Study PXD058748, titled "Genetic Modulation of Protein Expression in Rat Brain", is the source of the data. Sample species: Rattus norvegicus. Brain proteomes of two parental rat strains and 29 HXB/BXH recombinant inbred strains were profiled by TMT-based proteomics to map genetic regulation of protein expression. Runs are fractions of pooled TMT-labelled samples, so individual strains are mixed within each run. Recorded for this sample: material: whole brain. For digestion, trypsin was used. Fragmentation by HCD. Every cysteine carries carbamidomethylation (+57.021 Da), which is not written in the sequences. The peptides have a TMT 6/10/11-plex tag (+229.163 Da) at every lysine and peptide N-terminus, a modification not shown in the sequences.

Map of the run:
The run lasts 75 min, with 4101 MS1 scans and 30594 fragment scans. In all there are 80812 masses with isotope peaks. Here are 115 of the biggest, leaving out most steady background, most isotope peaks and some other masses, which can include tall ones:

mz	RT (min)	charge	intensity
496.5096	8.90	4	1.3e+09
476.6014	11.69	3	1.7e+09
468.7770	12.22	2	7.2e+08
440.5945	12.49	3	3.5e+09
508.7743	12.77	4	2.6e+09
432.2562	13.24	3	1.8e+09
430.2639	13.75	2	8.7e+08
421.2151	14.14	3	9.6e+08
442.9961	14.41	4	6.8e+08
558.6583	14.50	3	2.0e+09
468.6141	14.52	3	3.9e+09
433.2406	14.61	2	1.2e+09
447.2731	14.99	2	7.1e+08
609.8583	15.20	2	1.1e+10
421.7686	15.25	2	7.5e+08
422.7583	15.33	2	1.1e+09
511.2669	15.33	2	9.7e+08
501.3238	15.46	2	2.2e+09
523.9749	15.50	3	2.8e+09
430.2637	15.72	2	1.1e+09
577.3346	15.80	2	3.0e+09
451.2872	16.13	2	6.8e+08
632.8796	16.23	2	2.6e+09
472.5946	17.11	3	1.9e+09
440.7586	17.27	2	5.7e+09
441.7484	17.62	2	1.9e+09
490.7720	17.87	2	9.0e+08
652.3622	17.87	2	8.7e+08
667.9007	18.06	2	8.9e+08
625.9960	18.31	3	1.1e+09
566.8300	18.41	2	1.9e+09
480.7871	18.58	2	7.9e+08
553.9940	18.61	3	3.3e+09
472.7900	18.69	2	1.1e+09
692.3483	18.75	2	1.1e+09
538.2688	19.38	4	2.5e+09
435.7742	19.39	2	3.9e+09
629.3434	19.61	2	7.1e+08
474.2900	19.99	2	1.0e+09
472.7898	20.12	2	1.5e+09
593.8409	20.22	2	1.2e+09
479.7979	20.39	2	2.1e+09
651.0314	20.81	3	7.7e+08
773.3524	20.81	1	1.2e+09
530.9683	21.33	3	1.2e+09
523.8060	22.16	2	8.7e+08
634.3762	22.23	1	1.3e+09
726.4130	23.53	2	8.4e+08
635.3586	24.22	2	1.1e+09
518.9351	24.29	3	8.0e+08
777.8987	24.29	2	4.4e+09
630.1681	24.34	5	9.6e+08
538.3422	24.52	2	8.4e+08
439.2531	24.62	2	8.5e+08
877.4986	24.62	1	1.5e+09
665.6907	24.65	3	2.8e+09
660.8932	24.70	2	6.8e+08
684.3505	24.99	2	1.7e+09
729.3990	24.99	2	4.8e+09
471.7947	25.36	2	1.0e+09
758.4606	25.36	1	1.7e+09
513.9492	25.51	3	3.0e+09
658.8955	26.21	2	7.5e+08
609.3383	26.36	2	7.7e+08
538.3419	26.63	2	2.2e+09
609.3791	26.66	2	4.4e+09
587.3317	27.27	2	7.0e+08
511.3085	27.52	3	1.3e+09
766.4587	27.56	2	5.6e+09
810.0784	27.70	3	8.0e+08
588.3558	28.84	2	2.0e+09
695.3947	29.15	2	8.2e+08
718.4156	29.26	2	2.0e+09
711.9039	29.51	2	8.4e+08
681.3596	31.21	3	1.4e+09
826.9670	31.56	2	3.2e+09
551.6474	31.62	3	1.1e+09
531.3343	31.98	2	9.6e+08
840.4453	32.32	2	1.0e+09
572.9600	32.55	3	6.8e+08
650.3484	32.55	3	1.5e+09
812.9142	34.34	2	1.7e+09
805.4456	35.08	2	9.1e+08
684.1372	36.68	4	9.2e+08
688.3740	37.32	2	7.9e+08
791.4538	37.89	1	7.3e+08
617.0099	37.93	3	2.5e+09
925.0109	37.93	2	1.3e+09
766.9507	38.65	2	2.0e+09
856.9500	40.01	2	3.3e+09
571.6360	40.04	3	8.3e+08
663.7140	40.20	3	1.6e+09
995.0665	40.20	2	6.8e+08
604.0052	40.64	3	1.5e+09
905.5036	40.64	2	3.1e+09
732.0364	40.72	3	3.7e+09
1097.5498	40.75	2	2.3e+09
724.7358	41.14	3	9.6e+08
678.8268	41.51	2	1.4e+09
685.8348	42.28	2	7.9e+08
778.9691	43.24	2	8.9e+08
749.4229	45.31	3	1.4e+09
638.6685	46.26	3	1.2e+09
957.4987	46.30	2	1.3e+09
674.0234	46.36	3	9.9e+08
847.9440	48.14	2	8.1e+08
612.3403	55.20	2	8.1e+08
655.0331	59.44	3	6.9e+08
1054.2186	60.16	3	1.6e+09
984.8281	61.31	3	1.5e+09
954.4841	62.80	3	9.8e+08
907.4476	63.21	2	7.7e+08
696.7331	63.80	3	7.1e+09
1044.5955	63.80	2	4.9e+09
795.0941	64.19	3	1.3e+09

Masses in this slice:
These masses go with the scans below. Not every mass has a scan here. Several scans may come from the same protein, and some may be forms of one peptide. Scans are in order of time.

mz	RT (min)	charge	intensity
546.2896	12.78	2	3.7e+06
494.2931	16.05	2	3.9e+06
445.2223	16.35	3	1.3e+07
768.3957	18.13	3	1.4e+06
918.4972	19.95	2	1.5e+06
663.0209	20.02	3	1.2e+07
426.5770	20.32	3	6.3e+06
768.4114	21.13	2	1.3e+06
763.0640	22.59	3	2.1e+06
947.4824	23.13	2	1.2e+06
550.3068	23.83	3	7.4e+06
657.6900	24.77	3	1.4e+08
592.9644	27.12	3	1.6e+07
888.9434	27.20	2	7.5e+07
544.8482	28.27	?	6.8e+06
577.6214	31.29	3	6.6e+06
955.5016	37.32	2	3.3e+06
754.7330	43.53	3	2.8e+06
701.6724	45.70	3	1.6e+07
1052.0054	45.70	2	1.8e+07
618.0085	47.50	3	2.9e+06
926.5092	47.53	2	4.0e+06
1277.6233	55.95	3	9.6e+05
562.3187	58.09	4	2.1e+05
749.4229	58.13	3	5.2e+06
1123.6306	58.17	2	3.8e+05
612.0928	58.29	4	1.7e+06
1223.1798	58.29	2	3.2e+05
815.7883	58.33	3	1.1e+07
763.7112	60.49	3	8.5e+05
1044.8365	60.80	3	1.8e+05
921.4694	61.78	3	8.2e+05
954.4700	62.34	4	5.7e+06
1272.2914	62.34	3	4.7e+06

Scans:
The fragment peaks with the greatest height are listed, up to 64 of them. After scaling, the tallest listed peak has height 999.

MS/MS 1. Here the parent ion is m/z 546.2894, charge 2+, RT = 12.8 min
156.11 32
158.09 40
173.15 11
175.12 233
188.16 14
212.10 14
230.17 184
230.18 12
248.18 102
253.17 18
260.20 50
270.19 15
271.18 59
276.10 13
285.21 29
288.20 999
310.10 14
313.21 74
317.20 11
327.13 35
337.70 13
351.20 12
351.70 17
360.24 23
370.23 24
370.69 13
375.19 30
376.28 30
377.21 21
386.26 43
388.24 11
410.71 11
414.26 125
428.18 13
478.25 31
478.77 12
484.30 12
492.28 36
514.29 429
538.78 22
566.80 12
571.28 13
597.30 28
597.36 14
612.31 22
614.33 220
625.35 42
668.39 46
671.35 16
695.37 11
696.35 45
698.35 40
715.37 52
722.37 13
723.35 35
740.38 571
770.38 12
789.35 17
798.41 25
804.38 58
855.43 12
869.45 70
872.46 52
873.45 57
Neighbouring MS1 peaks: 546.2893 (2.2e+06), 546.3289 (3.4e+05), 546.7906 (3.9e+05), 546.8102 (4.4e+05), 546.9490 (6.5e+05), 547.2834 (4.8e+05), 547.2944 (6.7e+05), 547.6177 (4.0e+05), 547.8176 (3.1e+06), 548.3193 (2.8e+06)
Plausible peptides:
- M[Oxidation]TPNDIR (0.90)
Labelled peaks: y1-NH3 (158.09), y1 (175.12), int(PN) (212.10), whole tag (230.17), y2-H2O (270.19), y2-NH3 (271.18), y2 (288.20), int(PND) (327.13), b1 (377.21), b2-CH4SO (414.26), int(TPND) (428.18), b2 (478.25), p-CH4SO++ (514.29), y5-NH3 (597.30), y5 (614.33), b4-CH4SO (625.35), y6-NH3 (698.35), y6 (715.37), b5-CH4SO (740.38), b5 (804.38)

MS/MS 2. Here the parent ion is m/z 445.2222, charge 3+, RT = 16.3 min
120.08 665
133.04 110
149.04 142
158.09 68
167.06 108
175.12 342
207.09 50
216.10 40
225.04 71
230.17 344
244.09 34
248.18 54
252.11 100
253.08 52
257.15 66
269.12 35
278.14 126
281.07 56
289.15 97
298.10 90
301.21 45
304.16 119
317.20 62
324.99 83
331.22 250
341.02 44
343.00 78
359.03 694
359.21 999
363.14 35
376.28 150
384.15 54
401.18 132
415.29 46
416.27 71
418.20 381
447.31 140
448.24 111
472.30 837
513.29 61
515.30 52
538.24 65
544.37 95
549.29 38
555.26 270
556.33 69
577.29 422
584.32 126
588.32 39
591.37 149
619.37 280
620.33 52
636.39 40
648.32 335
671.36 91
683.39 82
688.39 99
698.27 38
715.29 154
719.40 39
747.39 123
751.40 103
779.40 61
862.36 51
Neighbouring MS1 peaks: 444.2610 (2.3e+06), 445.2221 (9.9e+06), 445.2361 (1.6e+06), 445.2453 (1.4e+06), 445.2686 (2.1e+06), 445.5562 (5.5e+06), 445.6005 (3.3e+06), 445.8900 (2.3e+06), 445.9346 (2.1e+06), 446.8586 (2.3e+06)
Plausible peptides:
- ELFCHNER (0.99)
Labelled peaks: imm(F) (120.08), imm(C(cam)) (133.04), y1-NH3 (158.09), y1 (175.12), int(NE-CO) (216.10), whole tag (230.17), int(NE) (244.09), int(HN) (252.11), y4++ (278.14), int(CH) (298.10), y2 (304.16), a1 (331.22), b1 (359.21), y3-NH3 (401.18), y3 (418.20), b2 (472.30), y4-NH3 (538.24), y4 (555.26), a3 (591.37), b3 (619.37), y5-NH3 (698.27), y5 (715.29), a4 (751.40), b4 (779.40), y6 (862.36)

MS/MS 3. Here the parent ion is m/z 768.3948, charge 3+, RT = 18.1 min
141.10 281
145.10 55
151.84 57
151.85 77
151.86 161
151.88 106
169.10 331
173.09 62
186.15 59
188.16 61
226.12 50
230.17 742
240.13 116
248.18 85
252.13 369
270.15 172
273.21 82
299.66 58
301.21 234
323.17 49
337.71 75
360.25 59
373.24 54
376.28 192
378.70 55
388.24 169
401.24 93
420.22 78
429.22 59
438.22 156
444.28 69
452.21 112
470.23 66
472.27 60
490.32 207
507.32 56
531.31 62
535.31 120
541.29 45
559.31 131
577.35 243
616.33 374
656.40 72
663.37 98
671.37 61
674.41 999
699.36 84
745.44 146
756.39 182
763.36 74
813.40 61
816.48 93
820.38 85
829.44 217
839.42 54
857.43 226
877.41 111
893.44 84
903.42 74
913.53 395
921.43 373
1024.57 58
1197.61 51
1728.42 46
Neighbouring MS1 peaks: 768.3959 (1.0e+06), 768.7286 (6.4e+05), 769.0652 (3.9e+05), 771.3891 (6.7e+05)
Plausible peptides:
- GNASGM[Oxidation]GTPATAEPAAPSNK (0.99)
Labelled peaks: int(PA-CO) (141.10), int(AT-CO) (145.10), int(PA) (169.10), int(AT) (173.09), whole tag (230.17), int(PAA) (240.13), int(TPA-H2O) (252.13), int(TPA) (270.15), y4++ (337.71), a2 (373.24), y1 (376.28), b2 (401.24), a3 (444.28), int(PATAE) (470.23), b3 (472.27), y2 (490.32), a4 (531.31), b4-H2O (541.29), b4 (559.31), y3 (577.35), b5 (616.33), y4-H2O (656.40), y4 (674.41), b6-CH4SO (699.36), y5 (745.44), b7-CH4SO (756.39), b6 (763.36), y6 (816.48), b7 (820.38), b8-CH4SO (857.43), a8 (893.44), b8-H2O (903.42), y7 (913.53), b8 (921.43), y8-H2O (1024.57), b12-CH4SO (1197.61)

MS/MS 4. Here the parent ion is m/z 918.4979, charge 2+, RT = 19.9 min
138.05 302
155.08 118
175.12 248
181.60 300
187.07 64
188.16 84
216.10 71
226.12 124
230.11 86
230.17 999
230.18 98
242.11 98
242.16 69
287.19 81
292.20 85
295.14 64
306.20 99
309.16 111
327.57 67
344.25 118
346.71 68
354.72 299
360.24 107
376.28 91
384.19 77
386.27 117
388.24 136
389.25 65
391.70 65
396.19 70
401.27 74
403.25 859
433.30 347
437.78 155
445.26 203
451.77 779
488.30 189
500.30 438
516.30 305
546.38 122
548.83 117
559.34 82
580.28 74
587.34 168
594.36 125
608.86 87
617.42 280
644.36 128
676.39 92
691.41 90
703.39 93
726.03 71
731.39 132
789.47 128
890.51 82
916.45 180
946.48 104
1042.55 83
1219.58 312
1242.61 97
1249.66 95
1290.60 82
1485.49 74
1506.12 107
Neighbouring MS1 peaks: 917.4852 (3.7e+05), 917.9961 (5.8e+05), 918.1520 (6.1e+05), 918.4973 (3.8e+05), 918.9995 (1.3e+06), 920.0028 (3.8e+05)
Plausible peptides:
- GTGAAGSSQTGDALGK (0.99)
Labelled peaks: int(AGS) (216.10), int(TGA) (230.11), whole tag (230.17), b1 (287.19), a2 (360.24), y1 (376.28), b2 (388.24), y2 (433.30), b3 (445.26), a4 (488.30), b4 (516.30), y3 (546.38), a5 (559.34), b5 (587.34), y4 (617.42), b6 (644.36), a7 (703.39), b7 (731.39), y6 (789.47), y7 (890.51), b9 (946.48), b12 (1219.58), y11 (1249.66), b13 (1290.60)

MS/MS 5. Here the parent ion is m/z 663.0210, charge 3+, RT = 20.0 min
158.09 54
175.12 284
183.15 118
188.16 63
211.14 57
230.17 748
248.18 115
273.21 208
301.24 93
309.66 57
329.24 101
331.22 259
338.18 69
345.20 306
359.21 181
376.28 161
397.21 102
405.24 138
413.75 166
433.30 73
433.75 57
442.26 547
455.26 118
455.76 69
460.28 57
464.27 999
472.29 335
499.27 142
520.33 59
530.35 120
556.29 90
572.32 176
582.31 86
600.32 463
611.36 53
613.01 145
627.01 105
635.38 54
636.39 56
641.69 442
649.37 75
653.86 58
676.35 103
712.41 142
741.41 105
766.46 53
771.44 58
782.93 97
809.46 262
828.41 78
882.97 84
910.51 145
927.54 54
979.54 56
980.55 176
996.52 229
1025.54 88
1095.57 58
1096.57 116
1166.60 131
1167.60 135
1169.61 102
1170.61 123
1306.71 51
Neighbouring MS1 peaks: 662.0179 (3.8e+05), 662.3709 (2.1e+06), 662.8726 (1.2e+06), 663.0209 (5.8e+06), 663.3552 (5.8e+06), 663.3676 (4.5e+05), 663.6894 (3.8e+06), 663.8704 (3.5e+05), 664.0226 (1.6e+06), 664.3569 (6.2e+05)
Plausible peptides:
- EM[Oxidation]GTPLADTPTRPVTR (0.90)
Labelled peaks: y1-NH3 (158.09), y1 (175.12), whole tag (230.17), a1 (331.22), b1 (359.21), int(PLAD) (397.21), y7-NH3++ (405.24), y7++ (413.75), y4-NH3 (455.26), y8-NH3++ (455.76), y8++ (464.27), y4 (472.29), b3-CH4SO (499.27), b4-CH4SO (600.32), y5-NH3 (611.36), p-CH4SO+++ (641.69), y12-NH3++ (653.86), y6-NH3 (712.41), y14++ (741.41), y7-NH3 (809.46), y8-NH3 (910.51), y8 (927.54), b8-CH4SO (996.52), y9-NH3 (1025.54), y10-NH3 (1096.57), y12-NH3 (1306.71)

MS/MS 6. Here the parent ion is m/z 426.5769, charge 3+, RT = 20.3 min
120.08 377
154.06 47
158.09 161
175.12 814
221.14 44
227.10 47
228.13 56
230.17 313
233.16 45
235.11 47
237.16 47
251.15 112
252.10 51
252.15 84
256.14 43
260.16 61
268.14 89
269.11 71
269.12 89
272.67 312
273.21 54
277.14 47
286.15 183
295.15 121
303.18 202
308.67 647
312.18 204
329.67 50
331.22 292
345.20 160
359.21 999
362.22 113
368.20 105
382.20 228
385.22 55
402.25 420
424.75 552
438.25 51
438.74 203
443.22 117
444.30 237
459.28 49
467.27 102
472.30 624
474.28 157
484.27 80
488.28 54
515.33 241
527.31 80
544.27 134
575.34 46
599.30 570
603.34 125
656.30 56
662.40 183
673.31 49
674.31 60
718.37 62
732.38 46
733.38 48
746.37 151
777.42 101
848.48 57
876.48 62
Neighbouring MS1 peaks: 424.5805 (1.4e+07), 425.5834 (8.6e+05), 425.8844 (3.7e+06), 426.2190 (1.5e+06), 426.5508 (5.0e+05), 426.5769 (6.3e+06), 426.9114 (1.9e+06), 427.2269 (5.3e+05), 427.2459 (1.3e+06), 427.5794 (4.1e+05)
Plausible peptides:
- DRDFLVQR (0.99)
Labelled peaks: imm(F) (120.08), y1-NH3 (158.09), y1 (175.12), int(VQ) (228.13), whole tag (230.17), b2++ (251.15), y2-NH3 (286.15), y2 (303.18), b3++ (308.67), b1 (345.20), b4++ (382.20), y3-NH3 (385.22), y3 (402.25), b5++ (438.74), y7++ (467.27), b2-NH3 (484.27), b6++ (488.28), y4 (515.33), b3-NH3 (599.30), y5 (662.40), b4-NH3 (746.37), y6 (777.42), a5 (848.48), b5 (876.48)
Another precursor seems to contribute: ELMETMHR, 3+, precursor 425.88. Ions: y2 (312.18), y3 (443.22), b2 (472.30), y4 (544.27), b3 (603.34), y5 (673.31), b4 (732.38)

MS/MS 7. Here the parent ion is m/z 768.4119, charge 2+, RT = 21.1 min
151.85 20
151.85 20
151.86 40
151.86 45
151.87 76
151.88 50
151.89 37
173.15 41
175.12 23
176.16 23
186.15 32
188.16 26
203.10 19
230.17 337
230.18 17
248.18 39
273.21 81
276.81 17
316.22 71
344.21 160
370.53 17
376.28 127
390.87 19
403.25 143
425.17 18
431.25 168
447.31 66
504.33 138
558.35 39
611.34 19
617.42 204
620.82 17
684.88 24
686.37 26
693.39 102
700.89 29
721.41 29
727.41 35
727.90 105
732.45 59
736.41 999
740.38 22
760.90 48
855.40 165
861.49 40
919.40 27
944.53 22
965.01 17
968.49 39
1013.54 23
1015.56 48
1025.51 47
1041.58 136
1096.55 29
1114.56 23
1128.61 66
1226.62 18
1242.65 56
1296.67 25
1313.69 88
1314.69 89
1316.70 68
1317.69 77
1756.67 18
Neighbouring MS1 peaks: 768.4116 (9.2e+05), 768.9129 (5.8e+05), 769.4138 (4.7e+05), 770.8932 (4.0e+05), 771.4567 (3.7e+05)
Plausible peptides:
- NSPM[Oxidation]EDLGAK (0.99)
Labelled peaks: whole tag (230.17), a1 (316.22), b1 (344.21), y1 (376.28), a2 (403.25), b2 (431.25), y2 (447.31), y3 (504.33), b4-CH4SO (611.34), y4 (617.42), y5 (732.45), p-CH4SO++ (736.41), b5-CH4SO (740.38), b6-CH4SO (855.40), y6 (861.49), b6 (919.40), y7-CH4SO (944.53), b7-CH4SO (968.49), b8-CH4SO (1025.51), y8-CH4SO (1041.58), b9-CH4SO (1096.55), y9-CH4SO (1128.61)

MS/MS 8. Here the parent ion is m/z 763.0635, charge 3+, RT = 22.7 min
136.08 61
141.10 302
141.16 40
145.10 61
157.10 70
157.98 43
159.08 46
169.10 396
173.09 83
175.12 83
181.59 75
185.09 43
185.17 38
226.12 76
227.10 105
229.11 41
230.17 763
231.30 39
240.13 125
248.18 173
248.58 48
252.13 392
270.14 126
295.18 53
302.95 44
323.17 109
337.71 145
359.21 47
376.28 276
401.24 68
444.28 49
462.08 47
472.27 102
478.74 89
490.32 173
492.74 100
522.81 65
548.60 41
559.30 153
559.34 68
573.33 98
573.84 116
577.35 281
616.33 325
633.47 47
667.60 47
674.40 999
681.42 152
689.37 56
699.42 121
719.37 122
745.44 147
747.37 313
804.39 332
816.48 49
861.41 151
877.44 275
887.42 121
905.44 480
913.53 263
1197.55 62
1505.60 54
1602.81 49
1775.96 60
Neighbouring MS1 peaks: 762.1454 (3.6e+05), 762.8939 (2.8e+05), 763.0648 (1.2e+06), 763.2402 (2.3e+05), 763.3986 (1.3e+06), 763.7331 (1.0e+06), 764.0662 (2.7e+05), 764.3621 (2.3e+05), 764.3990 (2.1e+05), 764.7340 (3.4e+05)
Relative to scan 3, this peptide measures about 15.99 Da lighter. Recurring here: scan 3's y1, y2, y3, y4, y4++, y5, y6 and y7. Shifted by that mass: scan 3's b6 to 747.37, b7 to 804.39, b8 to 905.44.
Plausible peptides:
- GNASGMGTPATAEPAAPSNK (0.99)
Labelled peaks: int(PA-CO) (141.10), int(AT-CO) (145.10), int(PS-CO) (157.10), int(AS) (159.08), int(PA) (169.10), int(AT) (173.09), int(PS) (185.09), int(EP) (227.10), whole tag (230.17), int(PAA) (240.13), int(TPA-H2O) (252.13), int(TPA) (270.14), y4++ (337.71), y1 (376.28), b2 (401.24), a3 (444.28), b3 (472.27), y2 (490.32), b4 (559.30), y3-H2O (559.34), y3 (577.35), b5 (616.33), y4 (674.40), a6 (719.37), y5 (745.44), b6 (747.37), b7 (804.39), y6 (816.48), a8 (877.44), b8-H2O (887.42), b8 (905.44), y7 (913.53)

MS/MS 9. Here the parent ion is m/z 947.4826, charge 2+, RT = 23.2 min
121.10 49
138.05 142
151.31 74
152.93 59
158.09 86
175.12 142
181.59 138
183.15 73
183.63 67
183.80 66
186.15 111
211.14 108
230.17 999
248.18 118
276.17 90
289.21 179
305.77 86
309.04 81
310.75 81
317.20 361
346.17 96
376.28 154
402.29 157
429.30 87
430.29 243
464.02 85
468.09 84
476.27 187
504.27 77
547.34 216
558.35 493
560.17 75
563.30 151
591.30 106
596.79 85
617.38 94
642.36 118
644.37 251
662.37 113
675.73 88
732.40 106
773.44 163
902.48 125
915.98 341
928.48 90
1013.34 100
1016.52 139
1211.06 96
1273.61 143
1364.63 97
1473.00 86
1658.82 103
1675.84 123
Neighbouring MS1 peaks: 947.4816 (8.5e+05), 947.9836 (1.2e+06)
Plausible peptides:
- SLQSQENM[Oxidation]SPLASTR (0.99)
Labelled peaks: y1-NH3 (158.09), y1 (175.12), whole tag (230.17), y2 (276.17), a1 (289.21), b1 (317.20), y3-NH3 (346.17), a2 (402.29), b2 (430.29), b3 (558.35), y6 (644.37), b5 (773.44), b6 (902.48), y9-CH4SO (928.48), b7 (1016.52)

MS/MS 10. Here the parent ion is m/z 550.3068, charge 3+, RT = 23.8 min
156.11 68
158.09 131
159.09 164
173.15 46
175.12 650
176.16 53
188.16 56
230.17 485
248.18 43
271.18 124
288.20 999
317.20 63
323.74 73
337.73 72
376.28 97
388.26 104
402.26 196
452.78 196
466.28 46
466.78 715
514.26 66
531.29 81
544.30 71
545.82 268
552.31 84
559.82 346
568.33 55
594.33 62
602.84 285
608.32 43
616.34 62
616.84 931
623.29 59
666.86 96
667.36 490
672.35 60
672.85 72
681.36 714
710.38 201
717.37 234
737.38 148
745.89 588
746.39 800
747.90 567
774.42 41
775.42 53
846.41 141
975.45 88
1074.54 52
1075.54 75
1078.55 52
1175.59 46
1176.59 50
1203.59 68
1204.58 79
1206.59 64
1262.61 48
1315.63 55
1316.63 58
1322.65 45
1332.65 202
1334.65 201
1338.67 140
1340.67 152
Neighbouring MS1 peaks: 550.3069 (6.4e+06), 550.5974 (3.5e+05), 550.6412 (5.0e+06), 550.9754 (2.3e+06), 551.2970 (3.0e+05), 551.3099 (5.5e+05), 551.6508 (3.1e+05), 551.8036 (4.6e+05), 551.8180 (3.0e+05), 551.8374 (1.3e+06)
Plausible peptides:
- SKEEWNEIR (0.99)
Labelled peaks: y1-NH3 (158.09), imm(W) (159.09), y1 (175.12), whole tag (230.17), y2-NH3 (271.18), y2 (288.20), b1 (317.20), b2++ (337.73), b3++ (402.26), b4++ (466.78), y4-NH3 (514.26), y4 (531.29), p-H2O+++ (544.30), b5++ (559.82), b6-NH3++ (608.32), b6++ (616.84), y8++ (666.86), b7-H2O++ (672.35), b7-NH3++ (672.85), b7++ (681.36), y5 (717.37), y6 (846.41), y7 (975.45)

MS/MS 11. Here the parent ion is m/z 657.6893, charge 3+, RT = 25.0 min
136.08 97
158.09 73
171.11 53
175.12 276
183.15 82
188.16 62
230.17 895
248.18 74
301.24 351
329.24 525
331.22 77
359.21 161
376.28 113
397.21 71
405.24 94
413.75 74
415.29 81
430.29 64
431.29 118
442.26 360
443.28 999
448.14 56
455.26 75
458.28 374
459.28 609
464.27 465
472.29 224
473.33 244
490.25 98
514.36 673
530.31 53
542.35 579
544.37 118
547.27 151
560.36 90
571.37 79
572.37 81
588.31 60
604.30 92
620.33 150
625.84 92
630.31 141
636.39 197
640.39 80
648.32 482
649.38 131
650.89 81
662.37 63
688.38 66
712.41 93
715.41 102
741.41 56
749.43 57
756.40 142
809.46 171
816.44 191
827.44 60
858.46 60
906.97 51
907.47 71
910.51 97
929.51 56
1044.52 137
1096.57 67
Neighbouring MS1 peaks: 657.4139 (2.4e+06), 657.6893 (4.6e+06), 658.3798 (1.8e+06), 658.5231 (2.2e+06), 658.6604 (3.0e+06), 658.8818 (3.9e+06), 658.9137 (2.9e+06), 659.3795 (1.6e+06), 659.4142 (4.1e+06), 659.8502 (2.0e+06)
Against scan 5, the neutral mass is about 16.00 Da lighter. Shared peaks include that scan's b1, y1, y4, y7++, y8++ and y14++.
Plausible peptides:
- EMGTPLADTPTRPVTR (0.99)
Labelled peaks: y1-NH3 (158.09), y1 (175.12), whole tag (230.17), a1 (331.22), b1 (359.21), int(PLAD) (397.21), y7-NH3++ (405.24), y7++ (413.75), y4-NH3 (455.26), y8++ (464.27), y4 (472.29), b2 (490.25), b3 (547.27), a4 (620.33), b4-H2O (630.31), b4 (648.32), y12++ (662.37), y6-NH3 (712.41), y14++ (741.41), y7-NH3 (809.46), b6 (858.46), y8-NH3 (910.51), b8 (1044.52), y10-NH3 (1096.57)
Another precursor seems to contribute: QTAASAGLVDAPAPSAASR, 3+, precursor 657.36. Ions: b3 (530.31), y6 (588.31), b5 (688.38), y8 (756.40), b7 (816.44), y9 (827.44)

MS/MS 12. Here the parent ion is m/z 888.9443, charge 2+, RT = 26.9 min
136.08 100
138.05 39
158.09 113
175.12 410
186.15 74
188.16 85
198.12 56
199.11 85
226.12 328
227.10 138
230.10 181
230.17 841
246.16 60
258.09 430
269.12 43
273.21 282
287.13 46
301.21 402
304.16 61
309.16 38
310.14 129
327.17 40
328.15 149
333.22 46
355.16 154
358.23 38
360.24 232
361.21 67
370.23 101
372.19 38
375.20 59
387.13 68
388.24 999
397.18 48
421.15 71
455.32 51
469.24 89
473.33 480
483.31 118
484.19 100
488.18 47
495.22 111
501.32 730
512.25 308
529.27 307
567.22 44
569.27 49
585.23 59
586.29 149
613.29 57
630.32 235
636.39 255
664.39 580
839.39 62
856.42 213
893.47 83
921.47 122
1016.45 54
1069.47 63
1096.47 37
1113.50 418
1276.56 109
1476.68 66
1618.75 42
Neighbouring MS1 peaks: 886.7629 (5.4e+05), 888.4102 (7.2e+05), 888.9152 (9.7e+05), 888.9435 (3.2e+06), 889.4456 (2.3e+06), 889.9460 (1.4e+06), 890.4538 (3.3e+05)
Plausible peptides:
- ASLYPCPETPQER (0.99)
Labelled peaks: imm(Y) (136.08), y1-NH3 (158.09), y1 (175.12), int(PQ-CO) (198.12), int(TP) (199.11), int(PQ) (226.12), int(PE) (227.10), int(PC-CO) (230.10), whole tag (230.17), int(PC) (258.09), a1 (273.21), y2-NH3 (287.13), b1 (301.21), y2 (304.16), int(TPQ-H2O) (309.16), int(PET-H2O) (310.14), int(TPQ) (327.17), int(PET) (328.15), int(PQE) (355.16), a2 (360.24), b2-H2O (370.23), int(CPE) (387.13), b2 (388.24), int(YPC) (421.15), a3 (473.33), b3-H2O (483.31), int(PCPE) (484.19), int(CPET) (488.18), b3 (501.32), y4-NH3 (512.25), y4 (529.27), int(PCPET) (585.23), y5-NH3 (613.29), y5 (630.32), a4 (636.39), b4 (664.39), y7-NH3 (839.39), y7 (856.42), a6 (893.47), b6 (921.47), y8 (1016.45), y9-NH3 (1096.47), y9 (1113.50), y10 (1276.56), y12 (1476.68)

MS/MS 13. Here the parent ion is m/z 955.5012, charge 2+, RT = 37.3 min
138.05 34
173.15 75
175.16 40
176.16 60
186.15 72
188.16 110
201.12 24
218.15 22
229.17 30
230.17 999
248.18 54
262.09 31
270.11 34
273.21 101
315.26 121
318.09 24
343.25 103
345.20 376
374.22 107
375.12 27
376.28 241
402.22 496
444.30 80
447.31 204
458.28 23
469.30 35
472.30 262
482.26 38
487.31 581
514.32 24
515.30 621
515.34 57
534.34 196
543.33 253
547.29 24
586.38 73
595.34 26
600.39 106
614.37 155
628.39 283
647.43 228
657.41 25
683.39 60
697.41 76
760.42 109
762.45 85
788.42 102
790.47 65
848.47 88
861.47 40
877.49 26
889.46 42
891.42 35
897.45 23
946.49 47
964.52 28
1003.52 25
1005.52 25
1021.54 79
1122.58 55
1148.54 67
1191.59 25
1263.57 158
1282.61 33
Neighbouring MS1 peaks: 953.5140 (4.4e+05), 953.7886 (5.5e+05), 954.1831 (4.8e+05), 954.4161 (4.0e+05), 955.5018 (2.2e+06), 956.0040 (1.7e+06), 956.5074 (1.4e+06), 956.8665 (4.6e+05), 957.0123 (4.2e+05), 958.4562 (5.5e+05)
Plausible peptides:
- DGLLCTGSDDLSAK (0.99)
Labelled peaks: int(LS) (201.12), whole tag (230.17), int(CT) (262.09), int(SDD) (318.09), b1 (345.20), a2 (374.22), int(GSDD) (375.12), y1 (376.28), b2 (402.22), y2 (447.31), a3 (487.31), b3 (515.30), y3 (534.34), a4 (600.39), b4 (628.39), y4 (647.43), a5 (760.42), y5 (762.45), b5 (788.42), a6 (861.47), y6 (877.49), b6 (889.46), b7 (946.49), y7 (964.52), y8-H2O (1003.52), y8 (1021.54), y9 (1122.58), b9 (1148.54), b10 (1263.57), y10 (1282.61)

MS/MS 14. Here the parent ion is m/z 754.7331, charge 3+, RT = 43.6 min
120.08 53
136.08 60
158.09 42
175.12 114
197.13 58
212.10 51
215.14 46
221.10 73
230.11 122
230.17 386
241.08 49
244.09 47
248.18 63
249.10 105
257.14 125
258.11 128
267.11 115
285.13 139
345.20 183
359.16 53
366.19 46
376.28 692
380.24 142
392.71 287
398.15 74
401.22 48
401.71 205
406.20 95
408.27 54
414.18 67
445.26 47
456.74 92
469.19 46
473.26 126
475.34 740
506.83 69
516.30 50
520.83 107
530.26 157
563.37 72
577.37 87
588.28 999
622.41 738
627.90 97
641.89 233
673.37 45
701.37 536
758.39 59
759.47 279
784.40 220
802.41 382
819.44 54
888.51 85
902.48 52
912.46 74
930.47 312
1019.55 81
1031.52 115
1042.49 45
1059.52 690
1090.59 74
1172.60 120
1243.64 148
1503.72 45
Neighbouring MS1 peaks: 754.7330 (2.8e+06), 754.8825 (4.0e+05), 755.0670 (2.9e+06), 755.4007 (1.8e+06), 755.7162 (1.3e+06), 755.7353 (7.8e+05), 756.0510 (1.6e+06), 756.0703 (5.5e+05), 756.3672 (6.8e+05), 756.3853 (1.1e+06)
Plausible peptides:
- DQDLTQEIAMEHFVK (0.99)
Labelled peaks: imm(F) (120.08), int(LT-H2O) (197.13), int(TQ-H2O) (212.10), int(LT) (215.14), int(TQ) (230.11), whole tag (230.17), int(QD) (244.09), int(EH-H2O) (249.10), int(HF-CO) (257.14), int(QE) (258.11), int(EH) (267.11), int(HF) (285.13), b1 (345.20), int(TQE) (359.16), y1 (376.28), y4++ (380.24), int(MEH) (398.15), int(EHF) (414.18), a2 (445.26), int(AMEH) (469.19), b2 (473.26), y2 (475.34), b3 (588.28), y3 (622.41), a4 (673.37), b4 (701.37), y4 (759.47), b5-H2O (784.40), b5 (802.41), y5 (888.51), a6 (902.48), b6-H2O (912.46), b6 (930.47), y6 (1019.55), a7 (1031.52), b7-NH3 (1042.49), b7 (1059.52), y7 (1090.59), b8 (1172.60), b9 (1243.64), b11 (1503.72)

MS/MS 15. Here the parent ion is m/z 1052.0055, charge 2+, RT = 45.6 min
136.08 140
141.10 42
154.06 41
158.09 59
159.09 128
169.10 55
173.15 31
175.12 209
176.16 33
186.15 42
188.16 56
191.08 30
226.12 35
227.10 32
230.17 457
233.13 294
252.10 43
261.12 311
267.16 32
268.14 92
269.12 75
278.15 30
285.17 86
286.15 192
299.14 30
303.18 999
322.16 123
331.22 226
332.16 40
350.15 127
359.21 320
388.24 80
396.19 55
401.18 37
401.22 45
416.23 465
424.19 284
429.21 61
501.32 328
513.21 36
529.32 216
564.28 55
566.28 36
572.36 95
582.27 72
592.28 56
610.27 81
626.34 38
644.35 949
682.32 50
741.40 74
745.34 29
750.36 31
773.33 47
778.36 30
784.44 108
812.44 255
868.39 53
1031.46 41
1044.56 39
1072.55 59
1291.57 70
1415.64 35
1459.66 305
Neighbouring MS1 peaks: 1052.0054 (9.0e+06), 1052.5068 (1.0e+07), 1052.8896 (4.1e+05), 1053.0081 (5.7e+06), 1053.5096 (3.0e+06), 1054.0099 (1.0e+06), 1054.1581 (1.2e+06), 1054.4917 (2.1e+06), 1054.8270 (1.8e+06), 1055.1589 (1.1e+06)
Plausible peptides:
- EGIDPAPYYWYTDQR (0.99)
Labelled peaks: imm(Y) (136.08), int(PA-CO) (141.10), y1-NH3 (158.09), imm(W) (159.09), int(PA) (169.10), y1 (175.12), whole tag (230.17), int(PY-CO) (233.13), int(PY) (261.12), y2-H2O (285.17), y2-NH3 (286.15), y2 (303.18), int(YW-CO) (322.16), a1 (331.22), int(APY) (332.16), int(YW) (350.15), b1 (359.21), a2 (388.24), y3-NH3 (401.18), b2 (416.23), int(PYY) (424.19), int(PAPY) (429.21), a3 (501.32), int(YYW) (513.21), b3 (529.32), int(PAPYY) (592.28), int(PYYW) (610.27), b4-H2O (626.34), b4 (644.35), y5 (682.32), b5 (741.40), int(PYYWY) (773.33), int(PAPYYW) (778.36), a6 (784.44), b6 (812.44), y6 (868.39), y7 (1031.46), a8 (1044.56), b8 (1072.55), y9 (1291.57), y11 (1459.66)

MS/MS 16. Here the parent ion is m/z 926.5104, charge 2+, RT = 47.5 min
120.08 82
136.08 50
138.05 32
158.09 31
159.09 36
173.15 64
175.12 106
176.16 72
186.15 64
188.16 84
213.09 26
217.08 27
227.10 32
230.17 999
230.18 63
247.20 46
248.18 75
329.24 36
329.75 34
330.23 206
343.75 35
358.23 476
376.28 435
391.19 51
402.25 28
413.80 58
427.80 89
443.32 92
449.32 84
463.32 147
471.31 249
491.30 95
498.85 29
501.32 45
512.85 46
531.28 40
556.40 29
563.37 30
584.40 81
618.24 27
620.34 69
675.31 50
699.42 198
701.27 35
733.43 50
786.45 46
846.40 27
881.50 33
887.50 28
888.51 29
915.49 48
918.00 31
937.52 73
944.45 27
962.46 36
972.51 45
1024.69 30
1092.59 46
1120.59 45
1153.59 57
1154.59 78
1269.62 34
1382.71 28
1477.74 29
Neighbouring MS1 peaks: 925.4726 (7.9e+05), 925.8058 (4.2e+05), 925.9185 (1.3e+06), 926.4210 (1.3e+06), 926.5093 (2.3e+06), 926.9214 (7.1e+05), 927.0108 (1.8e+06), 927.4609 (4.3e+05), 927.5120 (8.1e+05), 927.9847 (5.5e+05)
Plausible peptides:
- QLLDSEGFLEDK (0.99)
Labelled peaks: imm(F) (120.08), int(SE) (217.08), whole tag (230.17), a1 (330.23), b1 (358.23), y1 (376.28), a2 (443.32), b2 (471.31), y2 (491.30), a3 (556.40), b3 (584.40), y3 (620.34), b4 (699.42), y4 (733.43), b5 (786.45), a6 (887.50), a6 isotope (888.51), b6 (915.49), p-NH3++ (918.00), y6 (937.52), b7 (972.51), y8 (1153.59), y8 isotope (1154.59)

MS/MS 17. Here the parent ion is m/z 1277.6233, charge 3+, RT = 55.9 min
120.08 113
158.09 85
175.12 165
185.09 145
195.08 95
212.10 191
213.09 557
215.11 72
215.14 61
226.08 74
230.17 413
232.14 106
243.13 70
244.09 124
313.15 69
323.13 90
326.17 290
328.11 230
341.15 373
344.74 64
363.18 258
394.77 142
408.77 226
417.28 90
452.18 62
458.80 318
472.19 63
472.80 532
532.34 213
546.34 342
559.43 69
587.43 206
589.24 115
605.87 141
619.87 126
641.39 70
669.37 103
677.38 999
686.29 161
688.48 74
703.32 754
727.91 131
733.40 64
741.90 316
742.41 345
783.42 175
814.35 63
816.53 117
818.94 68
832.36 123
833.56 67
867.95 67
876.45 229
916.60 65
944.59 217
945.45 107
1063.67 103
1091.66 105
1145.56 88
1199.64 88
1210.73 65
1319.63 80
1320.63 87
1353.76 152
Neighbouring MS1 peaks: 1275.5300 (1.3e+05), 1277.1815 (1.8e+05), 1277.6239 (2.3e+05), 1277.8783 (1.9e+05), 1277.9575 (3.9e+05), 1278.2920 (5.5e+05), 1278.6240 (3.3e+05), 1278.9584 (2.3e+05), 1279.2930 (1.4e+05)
Plausible peptides:
- KTQQFFDEM[Oxidation]ADPDLLEESSSLLEPNEMGR (0.99)
Labelled peaks: imm(F) (120.08), y1-NH3 (158.09), y1 (175.12), int(DP-CO) (185.09), int(PN) (212.10), int(DP) (213.09), y2-NH3 (215.11), int(LE-CO) (215.14), int(NE-H2O) (226.08), whole tag (230.17), y2 (232.14), int(LE) (243.13), int(NE) (244.09), int(EPN-H2O) (323.13), int(PDL) (326.17), int(DPD) (328.11), int(EPN) (341.15), b2++ (344.74), y3 (363.18), b3++ (408.77), int(PNEM) (472.19), b4++ (472.80), b5++ (546.34), a1 (559.43), b1 (587.43), y5-NH3 (589.24), b6++ (619.87), b7++ (677.38), y6-NH3 (686.29), b2 (688.48), y6 (703.32), b8-NH3++ (733.40), b8++ (741.90), b8++ isotope (742.41), y7-H2O (814.35), b3 (816.53), y7 (832.36), a4 (916.60), b4 (944.59), y8 (945.45), a5 (1063.67), b5 (1091.66), y10 (1145.56), y12 (1319.63), y12 isotope (1320.63), b7 (1353.76)

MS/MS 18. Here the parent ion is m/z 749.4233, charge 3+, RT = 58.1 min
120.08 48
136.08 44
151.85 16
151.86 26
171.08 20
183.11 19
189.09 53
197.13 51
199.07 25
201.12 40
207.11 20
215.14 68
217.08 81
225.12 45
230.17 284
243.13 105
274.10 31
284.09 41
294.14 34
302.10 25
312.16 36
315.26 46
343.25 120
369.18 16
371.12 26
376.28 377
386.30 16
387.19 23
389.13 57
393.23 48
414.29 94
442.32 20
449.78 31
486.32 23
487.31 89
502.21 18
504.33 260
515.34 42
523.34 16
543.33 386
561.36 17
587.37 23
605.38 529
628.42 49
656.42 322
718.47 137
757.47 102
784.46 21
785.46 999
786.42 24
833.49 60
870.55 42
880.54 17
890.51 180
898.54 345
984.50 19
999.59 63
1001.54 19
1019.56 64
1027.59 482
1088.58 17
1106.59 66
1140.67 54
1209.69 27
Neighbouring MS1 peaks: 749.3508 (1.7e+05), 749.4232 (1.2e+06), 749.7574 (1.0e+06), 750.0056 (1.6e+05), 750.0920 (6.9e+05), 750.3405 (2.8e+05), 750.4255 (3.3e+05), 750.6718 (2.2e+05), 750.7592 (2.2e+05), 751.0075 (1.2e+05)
Plausible peptides:
- LAELELELSEGDITQK (0.99)
Labelled peaks: int(LS-H2O) (183.11), int(SE-CO) (189.09), int(IT-H2O) (197.13), int(SE-H2O) (199.07), int(LS) (201.12), int(IT) (215.14), int(SE) (217.08), int(EL-H2O) (225.12), whole tag (230.17), int(EL) (243.13), int(SEG) (274.10), int(EGD-H2O) (284.09), int(EGD) (302.10), a1 (315.26), b1 (343.25), y1 (376.28), a2 (386.30), int(LSEG) (387.19), int(SEGD) (389.13), b2 (414.29), y2-H2O (486.32), y2-NH3 (487.31), y2 (504.33), a3 (515.34), b3 (543.33), y3-H2O (587.37), y3 (605.38), a4 (628.42), b4 (656.42), y4 (718.47), a5 (757.47), b5 (785.46), y5 (833.49), a6 (870.55), b6-H2O (880.54), y6 (890.51), b6 (898.54), a7 (999.59), y7-H2O (1001.54), y7 (1019.56), b7 (1027.59), y8-H2O (1088.58), y8 (1106.59), b8 (1140.67), b9-H2O (1209.69)

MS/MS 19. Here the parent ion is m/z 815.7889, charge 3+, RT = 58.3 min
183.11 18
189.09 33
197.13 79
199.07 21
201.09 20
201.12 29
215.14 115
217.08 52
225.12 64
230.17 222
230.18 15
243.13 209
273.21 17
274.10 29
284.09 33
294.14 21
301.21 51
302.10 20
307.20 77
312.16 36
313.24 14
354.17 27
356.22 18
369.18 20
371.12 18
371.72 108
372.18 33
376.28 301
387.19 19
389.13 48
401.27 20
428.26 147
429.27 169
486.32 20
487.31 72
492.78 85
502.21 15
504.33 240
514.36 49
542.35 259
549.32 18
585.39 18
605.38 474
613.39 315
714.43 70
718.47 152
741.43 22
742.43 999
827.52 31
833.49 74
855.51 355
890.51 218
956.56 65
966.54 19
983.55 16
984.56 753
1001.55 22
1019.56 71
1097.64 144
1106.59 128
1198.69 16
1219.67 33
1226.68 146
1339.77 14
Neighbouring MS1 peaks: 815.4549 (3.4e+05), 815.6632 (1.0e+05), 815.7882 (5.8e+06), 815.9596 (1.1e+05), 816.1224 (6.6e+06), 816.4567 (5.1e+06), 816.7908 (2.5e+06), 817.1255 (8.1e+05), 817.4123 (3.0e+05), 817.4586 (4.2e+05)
Against scan 18, the neutral mass is about 199.10 Da heavier. Shared peaks include scan 18's y1, y2, y3, y4, y5, y6, y7 and y8. Shifted by that mass: scan 18's b1 to 542.35 (b3 here), b2 to 613.39 (b4 here), b3 to 742.43 (b5 here), b4 to 855.51 (b6 here), b5 to 984.56 (b7 here).
Plausible peptides:
- AQLAELELELSEGDITQK (0.99)
Labelled peaks: int(LS-H2O) (183.11), int(SE-CO) (189.09), int(IT-H2O) (197.13), int(SE-H2O) (199.07), int(AE) (201.09), int(LS) (201.12), int(IT) (215.14), int(SE) (217.08), int(EL-H2O) (225.12), whole tag (230.17), int(EL) (243.13), a1 (273.21), int(SEG) (274.10), int(EGD-H2O) (284.09), b1 (301.21), int(EGD) (302.10), int(ELE-H2O) (354.17), int(LEL) (356.22), int(ELE) (372.18), y1 (376.28), int(LSEG) (387.19), int(SEGD) (389.13), a2 (401.27), b2 (429.27), y2-H2O (486.32), y2-NH3 (487.31), y2 (504.33), a3 (514.36), b3 (542.35), a4 (585.39), y3 (605.38), b4 (613.39), a5 (714.43), y4 (718.47), b5 (742.43), a6 (827.52), y5 (833.49), b6 (855.51), y6 (890.51), a7 (956.56), b7-H2O (966.54), b7 (984.56), y7-H2O (1001.55), y7 (1019.56), b8 (1097.64), y8 (1106.59), a9 (1198.69), y9 (1219.67), b9 (1226.68), b10 (1339.77)

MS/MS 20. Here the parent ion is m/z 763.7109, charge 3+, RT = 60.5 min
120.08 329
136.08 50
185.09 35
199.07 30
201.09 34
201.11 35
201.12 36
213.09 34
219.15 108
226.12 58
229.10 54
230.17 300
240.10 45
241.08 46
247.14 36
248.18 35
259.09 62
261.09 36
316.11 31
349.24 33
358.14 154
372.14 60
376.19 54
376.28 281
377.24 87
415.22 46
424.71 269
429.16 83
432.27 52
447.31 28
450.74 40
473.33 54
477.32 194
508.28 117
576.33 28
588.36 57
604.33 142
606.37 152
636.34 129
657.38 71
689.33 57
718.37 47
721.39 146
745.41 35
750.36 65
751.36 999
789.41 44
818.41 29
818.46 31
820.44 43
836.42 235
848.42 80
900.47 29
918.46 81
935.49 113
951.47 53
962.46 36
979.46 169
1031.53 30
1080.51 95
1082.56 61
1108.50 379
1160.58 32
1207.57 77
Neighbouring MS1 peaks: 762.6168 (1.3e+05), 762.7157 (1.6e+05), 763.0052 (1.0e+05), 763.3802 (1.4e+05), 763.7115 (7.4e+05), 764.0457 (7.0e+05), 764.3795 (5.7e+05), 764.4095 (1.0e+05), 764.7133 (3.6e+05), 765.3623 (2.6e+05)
Plausible peptides:
- FMQDPMEVFVDDETK (0.99)
Labelled peaks: imm(F) (120.08), int(DP-CO) (185.09), int(PM-CO) (201.11), int(DP) (213.09), int(VF-CO) (219.15), int(PM) (229.10), whole tag (230.17), int(VF) (247.14), int(ME) (261.09), a1 (349.24), int(PME) (358.14), int(EVF) (376.19), y1 (376.28), b1 (377.24), y2 (477.32), b2 (508.28), y3-H2O (588.36), y3 (606.37), b3 (636.34), y4 (721.39), b4 (751.36), y5-H2O (818.41), y5 (836.42), b5 (848.42), y6-NH3 (918.46), y6 (935.49), a6 (951.47), b6 (979.46), a7 (1080.51), y7 (1082.56), b7 (1108.50), b8 (1207.57)

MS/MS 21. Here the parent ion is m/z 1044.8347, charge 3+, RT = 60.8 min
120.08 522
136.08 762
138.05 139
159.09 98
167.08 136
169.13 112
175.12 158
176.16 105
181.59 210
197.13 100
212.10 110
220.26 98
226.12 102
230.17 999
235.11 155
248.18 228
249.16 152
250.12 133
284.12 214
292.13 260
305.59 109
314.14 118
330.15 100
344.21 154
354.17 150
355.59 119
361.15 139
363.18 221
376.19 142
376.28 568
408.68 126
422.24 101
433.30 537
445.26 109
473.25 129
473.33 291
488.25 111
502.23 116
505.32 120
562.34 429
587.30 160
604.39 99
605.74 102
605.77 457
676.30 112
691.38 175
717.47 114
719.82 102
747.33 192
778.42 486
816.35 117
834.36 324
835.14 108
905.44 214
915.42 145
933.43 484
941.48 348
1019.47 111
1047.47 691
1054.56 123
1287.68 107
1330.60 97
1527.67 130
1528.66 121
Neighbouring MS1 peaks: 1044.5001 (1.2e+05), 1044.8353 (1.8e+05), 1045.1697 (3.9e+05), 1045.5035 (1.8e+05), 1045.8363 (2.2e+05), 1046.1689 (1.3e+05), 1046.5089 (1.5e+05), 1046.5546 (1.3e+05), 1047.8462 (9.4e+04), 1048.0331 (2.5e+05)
Plausible peptides:
- NENCSVNYTTDFIYQLYSEEGK (0.99)
Labelled peaks: imm(F) (120.08), imm(Y) (136.08), whole tag (230.17), int(YQ) (292.13), b1 (344.21), int(DFI) (376.19), y1 (376.28), y2 (433.30), a2 (445.26), b2 (473.25), y3 (562.34), b3 (587.30), y4 (691.38), b4 (747.33), y5 (778.42), b5-H2O (816.35), b5 (834.36), a6 (905.44), b6-H2O (915.42), b6 (933.43), y6 (941.48), b7 (1047.47), y7 (1054.56), b11 (1527.67)

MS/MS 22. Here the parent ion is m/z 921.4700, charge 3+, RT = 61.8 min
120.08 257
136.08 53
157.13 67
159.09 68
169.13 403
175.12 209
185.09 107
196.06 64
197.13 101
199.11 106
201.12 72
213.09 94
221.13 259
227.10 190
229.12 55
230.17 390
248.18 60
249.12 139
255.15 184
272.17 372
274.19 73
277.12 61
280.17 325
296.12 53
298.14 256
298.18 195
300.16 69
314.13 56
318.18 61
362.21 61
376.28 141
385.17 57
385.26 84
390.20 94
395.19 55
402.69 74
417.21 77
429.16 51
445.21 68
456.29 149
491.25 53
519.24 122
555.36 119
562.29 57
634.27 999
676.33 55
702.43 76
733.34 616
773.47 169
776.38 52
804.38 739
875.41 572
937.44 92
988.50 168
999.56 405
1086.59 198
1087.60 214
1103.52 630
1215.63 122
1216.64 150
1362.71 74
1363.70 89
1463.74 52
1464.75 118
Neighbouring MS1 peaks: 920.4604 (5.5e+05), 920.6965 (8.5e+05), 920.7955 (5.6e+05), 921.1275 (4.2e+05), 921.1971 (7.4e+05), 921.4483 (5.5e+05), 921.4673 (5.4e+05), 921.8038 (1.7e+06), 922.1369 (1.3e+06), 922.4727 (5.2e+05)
Plausible peptides:
- CEDVAALDPVTFESPEAFVALPR (0.99)
Labelled peaks: imm(F) (120.08), int(PV-CO) (169.13), y1 (175.12), int(SP) (185.09), int(PV) (197.13), int(PE-CO) (199.11), int(VT) (201.12), int(DP) (213.09), int(TF-CO) (221.13), int(PE) (227.10), int(LD) (229.12), whole tag (230.17), int(TF) (249.12), y2-NH3 (255.15), y2 (272.17), int(FE) (277.12), int(PVT-H2O) (280.17), int(ESP-H2O) (296.12), int(PEA) (298.14), int(PVT) (298.18), int(ALD) (300.16), int(ESP) (314.13), int(AFV) (318.18), a1 (362.21), int(SPEA) (385.17), y3 (385.26), b1 (390.20), int(PEAF) (445.21), y4 (456.29), a2 (491.25), b2 (519.24), y5 (555.36), b3 (634.27), y6 (702.43), b4 (733.34), y7 (773.47), a5 (776.38), b5 (804.38), b6 (875.41), b7 (988.50), y9 (999.56), y10 (1086.59), y10 isotope (1087.60), b8 (1103.52), y11 (1215.63), y11 isotope (1216.64), y12 (1362.71), y12 isotope (1363.70), y13 (1463.74)

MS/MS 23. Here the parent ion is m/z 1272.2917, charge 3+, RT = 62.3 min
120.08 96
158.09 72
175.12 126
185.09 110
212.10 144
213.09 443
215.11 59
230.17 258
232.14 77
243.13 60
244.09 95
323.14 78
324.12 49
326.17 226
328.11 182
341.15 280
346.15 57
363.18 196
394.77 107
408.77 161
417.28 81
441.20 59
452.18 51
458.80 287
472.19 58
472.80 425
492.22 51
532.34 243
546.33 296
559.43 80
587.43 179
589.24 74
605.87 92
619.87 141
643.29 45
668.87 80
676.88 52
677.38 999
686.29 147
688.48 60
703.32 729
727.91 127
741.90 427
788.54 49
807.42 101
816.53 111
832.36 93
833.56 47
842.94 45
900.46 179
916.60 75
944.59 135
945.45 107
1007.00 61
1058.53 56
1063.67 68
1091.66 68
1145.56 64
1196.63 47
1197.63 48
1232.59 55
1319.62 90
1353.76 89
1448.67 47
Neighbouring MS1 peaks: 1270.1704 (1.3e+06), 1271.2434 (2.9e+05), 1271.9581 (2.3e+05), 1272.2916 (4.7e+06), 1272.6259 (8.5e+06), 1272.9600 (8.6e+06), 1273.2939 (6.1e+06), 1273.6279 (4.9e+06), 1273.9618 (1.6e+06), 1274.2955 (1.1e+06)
Compared with scan 17, this peptide measures about 15.99 Da lighter. The peaks in common include scan 17's y1, y2, y3, y6, y7, y8, y10 and y12.
Plausible peptides:
- KTQQFFDEMADPDLLEESSSLLEPNEMGR (0.99)
Labelled peaks: imm(F) (120.08), y1-NH3 (158.09), y1 (175.12), int(DP-CO) (185.09), int(PN) (212.10), int(DP) (213.09), y2-NH3 (215.11), whole tag (230.17), y2 (232.14), int(LE) (243.13), int(NE) (244.09), int(EPN-H2O) (323.14), int(PDL) (326.17), int(DPD) (328.11), int(EPN) (341.15), y3-NH3 (346.15), y3 (363.18), b3++ (408.77), int(DPDL) (441.20), int(PNEM) (472.19), b4++ (472.80), y4 (492.22), b5++ (546.33), a1 (559.43), b1 (587.43), y5-NH3 (589.24), b6++ (619.87), b7-NH3++ (668.87), b7++ (677.38), y6-NH3 (686.29), b2 (688.48), y6 (703.32), b8++ (741.90), a3 (788.54), b9++ (807.42), b3 (816.53), y7 (832.36), b10++ (842.94), b11++ (900.46), a4 (916.60), b4 (944.59), y8 (945.45), y9 (1058.53), a5 (1063.67), b5 (1091.66), y10 (1145.56), y11 (1232.59), y12 (1319.62), b7 (1353.76), y13 (1448.67)

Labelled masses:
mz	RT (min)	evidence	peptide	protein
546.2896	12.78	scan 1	M[Oxidation]TPNDIR	Gas2l1
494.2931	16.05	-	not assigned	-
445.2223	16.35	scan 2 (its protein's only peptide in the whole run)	ELFCHNER	Pisd (rests on one peptide)
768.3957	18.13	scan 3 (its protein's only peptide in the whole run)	GNASGM[Oxidation]GTPATAEPAAPSNK	Tyrosine-protein kinase (Q2PYT3) (rests on one peptide)
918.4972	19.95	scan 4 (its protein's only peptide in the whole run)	GTGAAGSSQTGDALGK	Tcf4 (rests on one peptide)
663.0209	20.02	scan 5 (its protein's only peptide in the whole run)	EM[Oxidation]GTPLADTPTRPVTR	Dpysl5 (rests on one peptide)
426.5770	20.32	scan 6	DRDFLVQR	Tbc1d9b
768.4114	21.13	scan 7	NSPM[Oxidation]EDLGAK	Tbc1d9b
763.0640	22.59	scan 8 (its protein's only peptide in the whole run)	GNASGMGTPATAEPAAPSNK	Tyrosine-protein kinase (Q2PYT3) (rests on one peptide)
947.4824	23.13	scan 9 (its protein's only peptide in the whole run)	SLQSQENM[Oxidation]SPLASTR	Endod1 (rests on one peptide)
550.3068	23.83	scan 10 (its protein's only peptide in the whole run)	SKEEWNEIR	Phactr4 (rests on one peptide)
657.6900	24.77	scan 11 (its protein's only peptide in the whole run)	EMGTPLADTPTRPVTR	Dpysl5 (rests on one peptide)
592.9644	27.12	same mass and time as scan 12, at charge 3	ASLYPCPETPQER	Atp6v0a1
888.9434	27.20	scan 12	ASLYPCPETPQER	Atp6v0a1
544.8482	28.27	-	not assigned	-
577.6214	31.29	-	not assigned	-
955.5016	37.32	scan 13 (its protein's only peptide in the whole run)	DGLLCTGSDDLSAK	Fbxw2 (rests on one peptide)
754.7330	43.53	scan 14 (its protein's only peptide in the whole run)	DQDLTQEIAMEHFVK	Akap8l (rests on one peptide)
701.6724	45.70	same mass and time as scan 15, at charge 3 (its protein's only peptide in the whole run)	EGIDPAPYYWYTDQR	Nars1 (rests on one peptide)
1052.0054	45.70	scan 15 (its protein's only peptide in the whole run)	EGIDPAPYYWYTDQR	Nars1 (rests on one peptide)
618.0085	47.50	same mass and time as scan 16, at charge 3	QLLDSEGFLEDK	Tbc1d9b
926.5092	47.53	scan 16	QLLDSEGFLEDK	Tbc1d9b
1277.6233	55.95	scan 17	KTQQFFDEM[Oxidation]ADPDLLEESSSLLEPNEMGR	Atp6v0a1
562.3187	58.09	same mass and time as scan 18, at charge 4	LAELELELSEGDITQK	Dip2b
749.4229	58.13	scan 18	LAELELELSEGDITQK	Dip2b
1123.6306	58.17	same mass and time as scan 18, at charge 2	LAELELELSEGDITQK	Dip2b
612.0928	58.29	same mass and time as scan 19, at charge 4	AQLAELELELSEGDITQK	Dip2b
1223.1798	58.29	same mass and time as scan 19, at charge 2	AQLAELELELSEGDITQK	Dip2b
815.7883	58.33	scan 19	AQLAELELELSEGDITQK	Dip2b
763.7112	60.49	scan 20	FMQDPMEVFVDDETK	Ddx39a
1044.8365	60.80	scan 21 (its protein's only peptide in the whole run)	NENCSVNYTTDFIYQLYSEEGK	Pfkp (rests on one peptide)
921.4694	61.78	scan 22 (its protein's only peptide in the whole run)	CEDVAALDPVTFESPEAFVALPR	Nrxn2 (rests on one peptide)
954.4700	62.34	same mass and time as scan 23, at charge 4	KTQQFFDEMADPDLLEESSSLLEPNEMGR	Atp6v0a1
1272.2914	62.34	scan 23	KTQQFFDEMADPDLLEESSSLLEPNEMGR	Atp6v0a1

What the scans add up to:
- Scans 6, 7 and 16: 3 peptides of TBC1 domain family member 9B (Tbc1d9b, F1LRL4). These scans cover residues 251-262, 382-389 and 463-472 of its 1263 residues.
- Scans 12, 17 and 23: 2 peptides of V-type proton ATPase 116 kDa subunit a 1 (Atp6v0a1, P25286). These scans cover residues 134-162 and 242-254 of its 838 residues.
- Scans 18 and 19: 2 peptides of Disco-interacting protein 2 homolog B (Dip2b, A0ABK0M0J6). These scans cover residues 22-39 of its 1618 residues.